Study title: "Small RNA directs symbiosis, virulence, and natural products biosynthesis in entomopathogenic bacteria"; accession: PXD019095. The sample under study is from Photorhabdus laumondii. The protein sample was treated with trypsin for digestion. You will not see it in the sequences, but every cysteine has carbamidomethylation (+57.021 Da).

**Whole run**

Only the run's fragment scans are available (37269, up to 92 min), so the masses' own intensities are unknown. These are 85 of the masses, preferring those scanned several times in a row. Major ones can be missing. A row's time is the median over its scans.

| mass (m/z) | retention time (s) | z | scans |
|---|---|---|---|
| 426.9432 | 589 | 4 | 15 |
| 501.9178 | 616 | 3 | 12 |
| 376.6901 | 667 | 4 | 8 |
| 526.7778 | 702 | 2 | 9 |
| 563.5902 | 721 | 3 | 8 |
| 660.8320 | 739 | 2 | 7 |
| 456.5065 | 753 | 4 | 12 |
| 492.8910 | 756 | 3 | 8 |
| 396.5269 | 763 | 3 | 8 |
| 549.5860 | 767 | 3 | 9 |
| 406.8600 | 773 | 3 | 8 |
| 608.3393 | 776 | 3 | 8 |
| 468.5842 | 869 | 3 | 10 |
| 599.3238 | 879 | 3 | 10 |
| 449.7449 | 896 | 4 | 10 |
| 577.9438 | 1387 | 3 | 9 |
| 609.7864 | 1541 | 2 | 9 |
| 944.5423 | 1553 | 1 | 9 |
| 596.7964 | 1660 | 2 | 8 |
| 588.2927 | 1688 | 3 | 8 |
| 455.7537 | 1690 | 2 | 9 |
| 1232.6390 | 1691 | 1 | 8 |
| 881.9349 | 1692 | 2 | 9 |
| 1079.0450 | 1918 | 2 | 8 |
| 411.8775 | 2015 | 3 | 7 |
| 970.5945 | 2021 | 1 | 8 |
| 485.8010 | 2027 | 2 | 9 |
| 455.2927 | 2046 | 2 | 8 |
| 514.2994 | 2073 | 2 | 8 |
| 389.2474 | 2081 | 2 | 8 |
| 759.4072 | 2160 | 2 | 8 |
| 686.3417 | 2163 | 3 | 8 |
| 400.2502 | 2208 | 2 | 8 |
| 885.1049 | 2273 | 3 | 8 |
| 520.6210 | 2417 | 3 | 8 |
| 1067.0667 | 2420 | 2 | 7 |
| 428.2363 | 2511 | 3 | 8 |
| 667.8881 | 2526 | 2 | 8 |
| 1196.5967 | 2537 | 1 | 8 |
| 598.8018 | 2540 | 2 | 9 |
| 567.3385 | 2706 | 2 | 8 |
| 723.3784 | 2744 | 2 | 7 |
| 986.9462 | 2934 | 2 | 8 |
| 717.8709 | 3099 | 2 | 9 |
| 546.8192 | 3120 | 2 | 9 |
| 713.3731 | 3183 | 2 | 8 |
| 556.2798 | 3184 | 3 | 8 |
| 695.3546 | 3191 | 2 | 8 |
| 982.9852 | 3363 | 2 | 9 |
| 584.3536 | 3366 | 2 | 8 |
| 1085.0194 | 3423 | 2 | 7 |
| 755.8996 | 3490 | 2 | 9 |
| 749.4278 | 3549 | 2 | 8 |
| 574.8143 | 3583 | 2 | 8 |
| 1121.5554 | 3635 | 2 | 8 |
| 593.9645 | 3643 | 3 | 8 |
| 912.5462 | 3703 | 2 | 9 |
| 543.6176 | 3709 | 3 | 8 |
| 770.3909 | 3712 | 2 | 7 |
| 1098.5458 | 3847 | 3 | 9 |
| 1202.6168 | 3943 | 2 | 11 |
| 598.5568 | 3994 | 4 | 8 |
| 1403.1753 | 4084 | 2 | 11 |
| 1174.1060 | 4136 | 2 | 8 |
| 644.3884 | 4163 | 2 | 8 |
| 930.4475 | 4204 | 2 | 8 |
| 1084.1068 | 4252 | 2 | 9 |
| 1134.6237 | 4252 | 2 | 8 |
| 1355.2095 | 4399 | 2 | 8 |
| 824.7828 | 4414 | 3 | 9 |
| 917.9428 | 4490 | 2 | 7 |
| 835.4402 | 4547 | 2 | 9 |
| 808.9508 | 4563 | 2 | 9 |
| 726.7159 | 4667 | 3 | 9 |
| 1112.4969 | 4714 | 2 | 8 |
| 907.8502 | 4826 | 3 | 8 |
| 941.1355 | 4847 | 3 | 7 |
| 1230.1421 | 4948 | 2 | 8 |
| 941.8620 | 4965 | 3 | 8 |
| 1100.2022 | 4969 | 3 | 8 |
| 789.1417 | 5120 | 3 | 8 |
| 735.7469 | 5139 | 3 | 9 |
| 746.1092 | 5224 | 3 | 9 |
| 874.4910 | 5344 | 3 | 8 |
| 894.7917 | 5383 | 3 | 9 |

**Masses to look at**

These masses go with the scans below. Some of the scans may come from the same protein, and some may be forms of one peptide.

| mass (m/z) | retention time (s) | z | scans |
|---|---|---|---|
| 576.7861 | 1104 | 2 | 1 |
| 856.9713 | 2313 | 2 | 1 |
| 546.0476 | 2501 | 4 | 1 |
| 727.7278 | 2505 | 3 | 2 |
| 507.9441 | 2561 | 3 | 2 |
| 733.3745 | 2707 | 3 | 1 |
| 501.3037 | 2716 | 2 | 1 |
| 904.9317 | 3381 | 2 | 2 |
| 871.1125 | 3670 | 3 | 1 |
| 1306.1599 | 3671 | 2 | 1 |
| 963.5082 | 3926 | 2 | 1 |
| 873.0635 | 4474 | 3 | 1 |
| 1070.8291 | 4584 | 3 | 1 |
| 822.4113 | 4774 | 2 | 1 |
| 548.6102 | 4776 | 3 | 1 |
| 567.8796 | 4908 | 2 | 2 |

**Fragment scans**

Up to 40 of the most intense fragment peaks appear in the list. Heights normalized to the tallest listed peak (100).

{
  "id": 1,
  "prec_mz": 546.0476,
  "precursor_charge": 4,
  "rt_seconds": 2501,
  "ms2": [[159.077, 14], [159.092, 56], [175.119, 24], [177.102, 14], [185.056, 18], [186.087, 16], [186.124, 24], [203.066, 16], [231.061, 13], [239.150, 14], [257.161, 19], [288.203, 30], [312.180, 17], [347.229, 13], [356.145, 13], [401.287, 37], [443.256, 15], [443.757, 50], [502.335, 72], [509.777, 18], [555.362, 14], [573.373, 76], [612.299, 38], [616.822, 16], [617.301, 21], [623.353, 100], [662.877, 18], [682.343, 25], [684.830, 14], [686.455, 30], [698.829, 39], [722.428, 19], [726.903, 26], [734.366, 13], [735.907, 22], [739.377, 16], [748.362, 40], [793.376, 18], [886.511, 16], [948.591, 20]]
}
Proposed peptides:
1. GKAPEEVEQQHYVIATLIR [99%]
Protein: Photorhabdus luminescens subsp. laumondii TTO1 complete genome segment 7/17 (plu1795, Q7N5Y4)
Explained peaks:
175.119,y1
288.203,y2
401.287,y3
502.335,y4
573.373,y5
686.455,y6
948.591,y8
735.907,y12++
186.124,b2
257.161,b3
612.299,b6
617.301,b11++
698.829,b12++
748.362,b13++
555.362,y5-H2O
662.877,y11-NH3++
726.903,y12-H2O++
239.150,b3-H2O
356.145,int. PEE

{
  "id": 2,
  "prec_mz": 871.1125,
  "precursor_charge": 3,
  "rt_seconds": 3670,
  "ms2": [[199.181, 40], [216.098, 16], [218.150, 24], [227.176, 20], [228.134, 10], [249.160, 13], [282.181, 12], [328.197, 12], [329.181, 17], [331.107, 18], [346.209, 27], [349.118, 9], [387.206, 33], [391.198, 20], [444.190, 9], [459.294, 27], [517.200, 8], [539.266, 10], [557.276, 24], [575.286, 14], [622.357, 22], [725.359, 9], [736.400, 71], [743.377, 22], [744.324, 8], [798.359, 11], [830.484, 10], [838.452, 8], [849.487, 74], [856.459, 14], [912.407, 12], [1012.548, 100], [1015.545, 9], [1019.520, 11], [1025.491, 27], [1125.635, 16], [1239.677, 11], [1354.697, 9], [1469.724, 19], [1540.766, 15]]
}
Proposed peptides:
1. LICSTPALSQADDNLYINYLQAK [99%]
Protein: DUF4431 domain-containing protein (GPY51_10775, A0A6L9JJH4)
Explained peaks:
218.150,y2
346.209,y3
459.294,y4
622.357,y5
736.400,y6
849.487,y7
1012.548,y8
1125.635,y9
1239.677,y10
1354.697,y11
1469.724,y12
1540.766,y13
227.176,b2
387.206,b3
575.286,b5
743.377,b7
856.459,b8
328.197,y3-H2O
329.181,y3-NH3
557.276,b5-H2O
725.359,b7-H2O
838.452,b8-H2O
199.181,a2
216.098,int. SQ
228.134,int. NL
282.181,int. PAL
331.107,int. CST-H2O
349.118,int. CST
391.198,int. NLY

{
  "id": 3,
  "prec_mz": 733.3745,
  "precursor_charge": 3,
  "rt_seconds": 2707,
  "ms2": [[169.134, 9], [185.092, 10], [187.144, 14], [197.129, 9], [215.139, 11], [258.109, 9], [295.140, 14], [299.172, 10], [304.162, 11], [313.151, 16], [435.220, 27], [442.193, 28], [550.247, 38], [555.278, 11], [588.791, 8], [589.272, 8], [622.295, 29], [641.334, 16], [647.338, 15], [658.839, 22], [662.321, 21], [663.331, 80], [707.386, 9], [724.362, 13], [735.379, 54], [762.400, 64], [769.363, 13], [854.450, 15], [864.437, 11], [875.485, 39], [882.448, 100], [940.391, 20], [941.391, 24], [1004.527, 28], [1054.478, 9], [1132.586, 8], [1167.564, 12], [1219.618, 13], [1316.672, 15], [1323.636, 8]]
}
Proposed peptides:
1. LGHGQEIFPSQELVLDSNSK [99%]
Protein: Photorhabdus luminescens subsp. laumondii TTO1 complete genome segment 7/17 (plu1795, Q7N5Y4)
Explained peaks:
435.220,y4
550.247,y5
663.331,y6
762.400,y7
875.485,y8
1004.527,y9
1132.586,y10
1219.618,y11
1316.672,y12
658.839,y12++
622.295,b6
735.379,b7
882.448,b8
1323.636,b12
662.321,b12++
864.437,b8-H2O
588.791,b11-H2O++
707.386,a7
854.450,a8
185.092,int. PS
258.109,int. QE
295.140,int. PSQ-H2O
313.151,int. PSQ
442.193,int. PSQE
555.278,int. PSQEL

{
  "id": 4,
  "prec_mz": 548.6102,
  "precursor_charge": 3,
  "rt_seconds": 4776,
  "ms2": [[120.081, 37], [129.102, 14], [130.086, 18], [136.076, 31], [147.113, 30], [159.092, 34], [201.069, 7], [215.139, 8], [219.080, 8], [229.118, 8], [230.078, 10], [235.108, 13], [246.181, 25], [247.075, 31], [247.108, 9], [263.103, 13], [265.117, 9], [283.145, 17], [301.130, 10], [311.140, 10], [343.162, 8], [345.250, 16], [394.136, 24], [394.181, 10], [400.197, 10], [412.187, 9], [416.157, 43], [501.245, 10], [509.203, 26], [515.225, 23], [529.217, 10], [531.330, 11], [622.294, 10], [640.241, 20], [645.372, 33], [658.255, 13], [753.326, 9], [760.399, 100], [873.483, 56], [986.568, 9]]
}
Proposed peptides:
1. MDFYTLLDNWVVK [99%]
Protein: Photorhabdus luminescens subsp. laumondii TTO1 complete genome segment 7/17 (plu1795, Q7N5Y4)
Explained peaks:
147.113,y1
246.181,y2
345.250,y3
531.330,y4
645.372,y5
760.399,y6
873.483,y7
986.568,y8
247.075,b2
658.255,b5
129.102,y1-H2O
130.086,y1-NH3
640.241,b5-H2O
753.326,b6-H2O
219.080,a2
215.139,int. TL
229.118,int. LD
230.078,int. DN
235.108,int. DF-CO
247.108,int. YT-H2O
263.103,int. DF
265.117,int. YT
283.145,int. FY-CO
301.130,int. NW
311.140,int. FY
343.162,int. LDN
394.181,int. FYT-H2O
400.197,int. NWV
412.187,int. FYT
416.157,int. DNW
515.225,int. DNWV
120.081,Imm-F
136.076,Imm-Y
159.092,Imm-W

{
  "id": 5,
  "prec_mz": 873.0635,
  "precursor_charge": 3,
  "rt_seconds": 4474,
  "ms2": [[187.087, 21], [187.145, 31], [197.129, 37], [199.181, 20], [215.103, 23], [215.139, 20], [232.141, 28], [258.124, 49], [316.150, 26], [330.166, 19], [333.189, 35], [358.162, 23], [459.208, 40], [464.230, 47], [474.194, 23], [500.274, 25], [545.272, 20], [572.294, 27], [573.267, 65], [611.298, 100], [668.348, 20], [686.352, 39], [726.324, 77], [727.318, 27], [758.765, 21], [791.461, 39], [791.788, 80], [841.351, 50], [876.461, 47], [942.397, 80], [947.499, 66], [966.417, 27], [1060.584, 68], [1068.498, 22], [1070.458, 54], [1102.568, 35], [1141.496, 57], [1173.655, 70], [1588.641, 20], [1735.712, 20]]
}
Proposed peptides: no reliable match

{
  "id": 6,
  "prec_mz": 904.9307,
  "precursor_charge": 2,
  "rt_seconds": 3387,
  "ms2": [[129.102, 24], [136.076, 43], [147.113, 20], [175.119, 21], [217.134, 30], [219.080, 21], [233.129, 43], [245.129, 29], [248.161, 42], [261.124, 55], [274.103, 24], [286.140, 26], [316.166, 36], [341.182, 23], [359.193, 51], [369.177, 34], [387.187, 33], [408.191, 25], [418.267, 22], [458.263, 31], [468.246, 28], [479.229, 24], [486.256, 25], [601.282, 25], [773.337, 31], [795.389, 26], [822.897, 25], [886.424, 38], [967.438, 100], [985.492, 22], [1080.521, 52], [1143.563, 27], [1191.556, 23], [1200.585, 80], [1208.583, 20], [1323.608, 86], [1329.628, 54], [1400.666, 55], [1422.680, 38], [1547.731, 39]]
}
Proposed peptides: no peptide assigned

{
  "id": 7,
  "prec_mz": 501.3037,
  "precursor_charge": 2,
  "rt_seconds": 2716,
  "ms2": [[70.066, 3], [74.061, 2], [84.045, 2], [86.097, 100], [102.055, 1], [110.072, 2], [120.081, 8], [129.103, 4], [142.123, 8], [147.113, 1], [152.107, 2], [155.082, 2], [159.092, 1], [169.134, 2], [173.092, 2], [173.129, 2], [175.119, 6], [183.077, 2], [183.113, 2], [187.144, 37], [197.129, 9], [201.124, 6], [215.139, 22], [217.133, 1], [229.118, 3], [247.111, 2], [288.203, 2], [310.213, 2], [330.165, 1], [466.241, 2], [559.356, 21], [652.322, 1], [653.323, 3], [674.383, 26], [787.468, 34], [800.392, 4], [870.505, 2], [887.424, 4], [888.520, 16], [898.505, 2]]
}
Proposed peptides:
1. ITLDGTLLR [99%]
Protein: DUF4431 domain-containing protein (GPY51_10775, A0A6L9JJH4)
Explained peaks:
175.119,y1
288.203,y2
559.356,y5
674.383,y6
787.468,y7
888.520,y8
215.139,b2
870.505,y8-H2O
197.129,b2-H2O
310.213,b3-H2O
187.144,a2
201.124,int. LD-CO
229.118,int. LD
330.165,int. TLD
74.061,Imm-T
86.097,Imm-L/I

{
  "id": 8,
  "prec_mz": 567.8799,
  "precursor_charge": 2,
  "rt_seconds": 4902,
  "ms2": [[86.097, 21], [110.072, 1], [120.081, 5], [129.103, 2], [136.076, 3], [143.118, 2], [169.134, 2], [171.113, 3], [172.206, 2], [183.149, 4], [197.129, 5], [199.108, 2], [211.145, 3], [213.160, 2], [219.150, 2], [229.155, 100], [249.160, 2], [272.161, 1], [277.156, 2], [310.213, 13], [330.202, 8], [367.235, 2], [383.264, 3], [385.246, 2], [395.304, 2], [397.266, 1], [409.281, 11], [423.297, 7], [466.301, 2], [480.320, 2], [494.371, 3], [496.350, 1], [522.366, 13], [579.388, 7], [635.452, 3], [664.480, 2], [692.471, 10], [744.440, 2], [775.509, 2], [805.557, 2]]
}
Proposed peptides: unknown

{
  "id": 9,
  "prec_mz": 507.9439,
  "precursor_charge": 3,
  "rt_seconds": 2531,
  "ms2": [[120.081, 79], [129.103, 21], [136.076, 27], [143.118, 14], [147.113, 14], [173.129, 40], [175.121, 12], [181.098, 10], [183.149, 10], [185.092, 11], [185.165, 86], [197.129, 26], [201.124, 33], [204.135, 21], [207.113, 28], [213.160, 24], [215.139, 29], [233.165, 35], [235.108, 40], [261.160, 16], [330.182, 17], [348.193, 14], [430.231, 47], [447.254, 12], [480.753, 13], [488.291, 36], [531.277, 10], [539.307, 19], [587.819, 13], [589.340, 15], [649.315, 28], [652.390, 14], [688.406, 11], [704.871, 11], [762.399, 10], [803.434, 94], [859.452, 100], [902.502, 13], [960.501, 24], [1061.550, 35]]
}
Proposed peptides:
1. IESDSRYIAGVRR [80%]
Protein: Phage tail protein (GPY51_10740, A0A6L9JKJ0), if the peptide is right
Explained peaks:
175.121,y1
539.307,y9++
704.871,y12++
587.819,y10-H2O++
215.139,a2
136.076,Imm-Y

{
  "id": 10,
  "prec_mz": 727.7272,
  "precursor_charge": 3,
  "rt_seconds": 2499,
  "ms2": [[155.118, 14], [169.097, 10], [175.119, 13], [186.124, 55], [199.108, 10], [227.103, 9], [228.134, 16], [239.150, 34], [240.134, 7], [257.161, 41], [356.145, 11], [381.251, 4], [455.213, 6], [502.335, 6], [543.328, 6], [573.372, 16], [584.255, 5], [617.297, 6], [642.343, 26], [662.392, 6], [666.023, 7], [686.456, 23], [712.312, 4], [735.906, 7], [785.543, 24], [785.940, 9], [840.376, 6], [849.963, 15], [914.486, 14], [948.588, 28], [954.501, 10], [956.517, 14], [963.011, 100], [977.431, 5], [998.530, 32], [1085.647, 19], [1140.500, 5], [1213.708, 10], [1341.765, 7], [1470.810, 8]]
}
Same neutral mass as scan 1, in a different charge state and at about the same time. Shared peaks include that scan's b3, b11++, y1, y4, y5, y6, y8 and y12++.
Proposed peptides:
1. GKAPEEVEQQHYVIATLIR [99%]
Protein: Photorhabdus luminescens subsp. laumondii TTO1 complete genome segment 7/17 (plu1795, Q7N5Y4)
Explained peaks:
175.119,y1
502.335,y4
573.372,y5
686.456,y6
948.588,y8
1085.647,y9
543.328,y9++
1213.708,y10
1341.765,y11
1470.810,y12
735.906,y12++
849.963,y14++
914.486,y15++
963.011,y16++
642.343,y16+++
998.530,y17++
666.023,y17+++
186.124,b2
257.161,b3
617.297,b11++
954.501,y16-NH3++
169.097,b2-NH3
239.150,b3-H2O
240.134,b3-NH3
199.108,int. PE-CO
227.103,int. PE
356.145,int. PEE
455.213,int. PEEV
584.255,int. PEEVE
712.312,int. PEEVEQ

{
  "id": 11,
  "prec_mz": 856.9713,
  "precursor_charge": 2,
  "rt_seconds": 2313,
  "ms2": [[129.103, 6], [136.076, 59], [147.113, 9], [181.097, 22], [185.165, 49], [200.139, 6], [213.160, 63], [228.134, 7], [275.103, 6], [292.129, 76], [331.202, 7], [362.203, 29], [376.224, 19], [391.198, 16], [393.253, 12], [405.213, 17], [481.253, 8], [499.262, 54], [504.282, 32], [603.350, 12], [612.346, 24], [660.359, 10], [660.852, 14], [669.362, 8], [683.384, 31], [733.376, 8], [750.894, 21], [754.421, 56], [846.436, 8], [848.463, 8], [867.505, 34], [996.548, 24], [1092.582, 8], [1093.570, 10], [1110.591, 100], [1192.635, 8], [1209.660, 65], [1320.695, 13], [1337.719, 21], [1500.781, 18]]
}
Proposed peptides:
1. VLYQVNEIAALHSQK [99%]
Protein: Photorhabdus luminescens subsp. laumondii TTO1 complete genome segment 7/17 (plu1795, Q7N5Y4)
Explained peaks:
147.113,y1
362.203,y3
499.262,y4
612.346,y5
683.384,y6
754.421,y7
867.505,y8
996.548,y9
1110.591,y10
1209.660,y11
1337.719,y12
669.362,y12++
1500.781,y13
750.894,y13++
213.160,b2
376.224,b3
504.282,b4
603.350,b5
846.436,b7
129.103,y1-H2O
481.253,y4-H2O
1092.582,y10-H2O
1093.570,y10-NH3
1192.635,y11-NH3
1320.695,y12-NH3
660.359,y12-H2O++
660.852,y12-NH3++
185.165,a2
848.463,parent-NH3++
200.139,int. QV-CO
228.134,int. QV
292.129,int. YQ
391.198,int. YQV
405.213,int. LYQ
136.076,Imm-Y

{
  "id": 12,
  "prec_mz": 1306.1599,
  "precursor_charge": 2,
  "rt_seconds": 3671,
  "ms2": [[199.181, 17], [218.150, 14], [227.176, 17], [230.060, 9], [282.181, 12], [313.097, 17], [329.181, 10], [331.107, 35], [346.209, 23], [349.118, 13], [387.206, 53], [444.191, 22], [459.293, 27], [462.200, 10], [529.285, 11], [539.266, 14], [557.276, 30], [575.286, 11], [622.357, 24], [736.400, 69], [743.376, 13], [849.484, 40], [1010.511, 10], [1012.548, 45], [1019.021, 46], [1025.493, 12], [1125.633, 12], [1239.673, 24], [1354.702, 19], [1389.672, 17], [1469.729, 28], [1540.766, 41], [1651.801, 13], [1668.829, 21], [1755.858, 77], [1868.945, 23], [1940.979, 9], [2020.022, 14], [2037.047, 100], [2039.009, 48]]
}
Same neutral mass as scan 2, in a different charge state and at about the same time. Recurring here: that scan's y6, y7, y8, y9, y10, y11, y12 and y13.
Proposed peptides:
1. LICSTPALSQADDNLYINYLQAK [99%]
Protein: DUF4431 domain-containing protein (GPY51_10775, A0A6L9JJH4)
Explained peaks:
218.150,y2
346.209,y3
459.293,y4
622.357,y5
736.400,y6
849.484,y7
1012.548,y8
1125.633,y9
1239.673,y10
1354.702,y11
1469.729,y12
1540.766,y13
1668.829,y14
1755.858,y15
1868.945,y16
2037.047,y18
1019.021,y18++
227.176,b2
387.206,b3
575.286,b5
743.376,b7
329.181,y3-NH3
1651.801,y14-NH3
2020.022,y18-NH3
1010.511,y18-NH3++
557.276,b5-H2O
199.181,a2
282.181,int. PAL
331.107,int. CST-H2O
349.118,int. CST
462.200,int. ICST

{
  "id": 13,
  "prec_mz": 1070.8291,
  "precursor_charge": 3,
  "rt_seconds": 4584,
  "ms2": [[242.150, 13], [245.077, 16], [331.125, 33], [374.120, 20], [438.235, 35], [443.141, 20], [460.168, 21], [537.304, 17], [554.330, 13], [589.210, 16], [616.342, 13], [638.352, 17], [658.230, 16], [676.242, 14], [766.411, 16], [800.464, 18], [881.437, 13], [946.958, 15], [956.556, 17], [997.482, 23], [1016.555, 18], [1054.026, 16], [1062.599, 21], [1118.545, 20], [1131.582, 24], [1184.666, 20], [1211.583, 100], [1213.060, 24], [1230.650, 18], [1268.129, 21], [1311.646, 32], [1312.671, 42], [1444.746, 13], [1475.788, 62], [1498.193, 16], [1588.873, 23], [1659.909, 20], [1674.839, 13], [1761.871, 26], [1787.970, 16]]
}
Proposed peptides: unassigned

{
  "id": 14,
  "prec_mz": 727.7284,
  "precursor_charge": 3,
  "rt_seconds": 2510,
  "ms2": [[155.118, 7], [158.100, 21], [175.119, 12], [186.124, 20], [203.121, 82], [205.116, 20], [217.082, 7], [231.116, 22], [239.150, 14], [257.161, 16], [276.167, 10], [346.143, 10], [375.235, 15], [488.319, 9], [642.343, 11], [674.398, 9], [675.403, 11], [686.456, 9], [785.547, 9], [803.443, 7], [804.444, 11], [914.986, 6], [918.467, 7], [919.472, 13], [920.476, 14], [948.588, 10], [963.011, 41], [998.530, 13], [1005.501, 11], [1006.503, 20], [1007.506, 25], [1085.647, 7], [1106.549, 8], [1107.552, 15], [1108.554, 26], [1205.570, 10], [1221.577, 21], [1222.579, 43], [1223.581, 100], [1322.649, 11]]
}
The same neutral mass as scan 1, at another charge and at about the same time. Shared peaks include scan 1's b2, b3, y1, y6 and y8.
Proposed peptides:
1. GKAPEEVEQQHYVIATLIR [90%]
Protein: Photorhabdus luminescens subsp. laumondii TTO1 complete genome segment 7/17 (plu1795, Q7N5Y4)
Explained peaks:
175.119,y1
686.456,y6
948.588,y8
1085.647,y9
963.011,y16++
642.343,y16+++
998.530,y17++
186.124,b2
257.161,b3
239.150,b3-H2O
Probable co-eluting peptide: MVDTSDEWIVTR (2+, m/z 726.35): b2 231.116, y2 276.167, b3 346.143, y3 375.235, y4 488.319, y5 674.398, y6 803.443, y7 918.467, y8 1005.501, y9 1106.549, y10 1221.577

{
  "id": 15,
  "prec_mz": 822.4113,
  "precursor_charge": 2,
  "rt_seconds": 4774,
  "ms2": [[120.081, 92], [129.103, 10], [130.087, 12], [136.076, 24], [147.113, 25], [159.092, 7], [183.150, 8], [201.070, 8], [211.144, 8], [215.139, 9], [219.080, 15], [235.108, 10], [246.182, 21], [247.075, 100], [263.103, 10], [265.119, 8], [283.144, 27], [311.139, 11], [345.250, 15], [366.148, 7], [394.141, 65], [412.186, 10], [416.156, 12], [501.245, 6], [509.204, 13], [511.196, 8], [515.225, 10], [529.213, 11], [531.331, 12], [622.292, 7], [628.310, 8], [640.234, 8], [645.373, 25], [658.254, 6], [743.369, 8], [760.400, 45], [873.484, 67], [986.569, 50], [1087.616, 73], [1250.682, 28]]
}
Same neutral mass as scan 4, in a different charge state and at about the same time. Recurring here: that scan's y1, y2, y3, y4, y5, y6, y7 and y8.
Proposed peptides:
1. MDFYTLLDNWVVK [99%]
Protein: Photorhabdus luminescens subsp. laumondii TTO1 complete genome segment 7/17 (plu1795, Q7N5Y4)
Explained peaks:
147.113,y1
246.182,y2
345.250,y3
531.331,y4
645.373,y5
760.400,y6
873.484,y7
986.569,y8
1087.616,y9
1250.682,y10
247.075,b2
394.141,b3
658.254,b5
129.103,y1-H2O
130.087,y1-NH3
743.369,y6-NH3
219.080,a2
366.148,a3
215.139,int. TL
235.108,int. DF-CO
263.103,int. DF
265.119,int. YT
283.144,int. FY-CO
311.139,int. FY
412.186,int. FYT
416.156,int. DNW
515.225,int. DNWV
120.081,Imm-F
136.076,Imm-Y
159.092,Imm-W

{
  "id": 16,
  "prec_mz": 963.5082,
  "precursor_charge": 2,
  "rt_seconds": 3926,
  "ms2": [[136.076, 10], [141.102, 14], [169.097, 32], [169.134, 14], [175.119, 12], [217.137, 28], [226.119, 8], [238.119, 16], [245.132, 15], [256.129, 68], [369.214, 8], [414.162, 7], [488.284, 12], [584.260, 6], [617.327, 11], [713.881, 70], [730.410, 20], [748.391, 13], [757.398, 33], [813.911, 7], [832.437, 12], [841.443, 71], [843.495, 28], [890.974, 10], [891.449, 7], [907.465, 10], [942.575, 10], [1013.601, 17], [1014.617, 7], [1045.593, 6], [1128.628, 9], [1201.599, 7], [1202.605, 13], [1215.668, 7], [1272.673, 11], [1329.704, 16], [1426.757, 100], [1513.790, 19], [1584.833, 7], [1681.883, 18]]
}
Proposed peptides:
1. IMPASPGGSDAVILEALER [99%]
Protein: S-adenosylhomocysteine hydrolase (GPY51_15675, A0A6L9JN60)
Explained peaks:
175.119,y1
488.284,y4
617.327,y5
730.410,y6
843.495,y7
1013.601,y9
1128.628,y10
1215.668,y11
1272.673,y12
1329.704,y13
1426.757,y14
713.881,y14++
1513.790,y15
757.398,y15++
1584.833,y16
1681.883,y17
841.443,y17++
245.132,b2
748.391,y15-H2O++
832.437,y17-H2O++
217.137,a2
141.102,int. PA-CO
169.097,int. PA
238.119,int. PAS-H2O
256.129,int. PAS
414.162,int. PGGSD
1014.617,y9 iso1

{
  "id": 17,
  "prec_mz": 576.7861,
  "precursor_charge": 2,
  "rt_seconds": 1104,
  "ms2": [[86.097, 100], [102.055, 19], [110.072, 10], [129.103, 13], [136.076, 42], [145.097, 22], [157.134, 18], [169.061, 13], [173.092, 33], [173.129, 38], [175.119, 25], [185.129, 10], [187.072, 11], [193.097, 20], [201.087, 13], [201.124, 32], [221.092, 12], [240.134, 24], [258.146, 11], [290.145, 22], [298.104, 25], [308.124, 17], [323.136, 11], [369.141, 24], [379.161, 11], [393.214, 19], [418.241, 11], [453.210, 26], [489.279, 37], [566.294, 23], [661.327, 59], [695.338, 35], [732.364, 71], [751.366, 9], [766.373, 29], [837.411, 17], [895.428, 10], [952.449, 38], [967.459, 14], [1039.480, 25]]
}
Proposed peptides:
1. LSGYAGDAGVSR [99%]
Protein: DNA repair protein RadA (radA, A0A6L9JUS9)
Explained peaks:
175.119,y1
418.241,y4
489.279,y5
661.327,y7
732.364,y8
895.428,y9
952.449,y10
1039.480,y11
201.124,b2
258.146,b3
240.134,b3-H2O
173.129,a2
187.072,int. DA
193.097,int. GY-CO
221.092,int. GY
308.124,int. SGY
379.161,int. SGYA
86.097,Imm-L/I
136.076,Imm-Y

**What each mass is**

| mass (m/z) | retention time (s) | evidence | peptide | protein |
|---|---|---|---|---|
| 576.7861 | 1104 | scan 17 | LSGYAGDAGVSR | radA |
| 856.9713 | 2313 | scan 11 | VLYQVNEIAALHSQK | Photorhabdus luminescens subsp. laumondii TTO1 complete genome segment 7/17 (Q7N5Y4) |
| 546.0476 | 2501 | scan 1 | GKAPEEVEQQHYVIATLIR | Photorhabdus luminescens subsp. laumondii TTO1 complete genome segment 7/17 (Q7N5Y4) |
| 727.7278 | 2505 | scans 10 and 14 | GKAPEEVEQQHYVIATLIR | Photorhabdus luminescens subsp. laumondii TTO1 complete genome segment 7/17 (Q7N5Y4) |
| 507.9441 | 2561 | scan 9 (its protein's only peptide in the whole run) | IESDSRYIAGVRR (uncertain) | Phage tail protein (A0A6L9JKJ0), if the peptide is right (rests on one peptide) |
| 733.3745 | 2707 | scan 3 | LGHGQEIFPSQELVLDSNSK | Photorhabdus luminescens subsp. laumondii TTO1 complete genome segment 7/17 (Q7N5Y4) |
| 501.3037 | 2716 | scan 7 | ITLDGTLLR | DUF4431 domain-containing protein (A0A6L9JJH4) |
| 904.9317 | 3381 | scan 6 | unassigned | - |
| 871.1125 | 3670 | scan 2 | LICSTPALSQADDNLYINYLQAK | DUF4431 domain-containing protein (A0A6L9JJH4) |
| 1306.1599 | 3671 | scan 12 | LICSTPALSQADDNLYINYLQAK | DUF4431 domain-containing protein (A0A6L9JJH4) |
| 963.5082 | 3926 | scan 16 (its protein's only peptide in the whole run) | IMPASPGGSDAVILEALER | S-adenosylhomocysteine hydrolase (A0A6L9JN60) (rests on one peptide) |
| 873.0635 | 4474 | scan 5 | unassigned | - |
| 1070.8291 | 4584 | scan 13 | unassigned | - |
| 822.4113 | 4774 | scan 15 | MDFYTLLDNWVVK | Photorhabdus luminescens subsp. laumondii TTO1 complete genome segment 7/17 (Q7N5Y4) |
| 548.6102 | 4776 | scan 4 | MDFYTLLDNWVVK | Photorhabdus luminescens subsp. laumondii TTO1 complete genome segment 7/17 (Q7N5Y4) |
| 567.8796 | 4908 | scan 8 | unassigned | - |

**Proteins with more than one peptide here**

- Scans 1, 3, 4, 10, 11, 14 and 15: 4 peptides of Photorhabdus luminescens subsp. laumondii TTO1 complete genome segment 7/17 (plu1795, Q7N5Y4). These scans cover residues 215-234, 238-252 and 297-328 of its 337 residues.
- Scans 2, 7 and 12: 2 peptides of DUF4431 domain-containing protein (GPY51_10775, A0A6L9JJH4). These scans cover residues 36-58 and 117-125 of its 219 residues.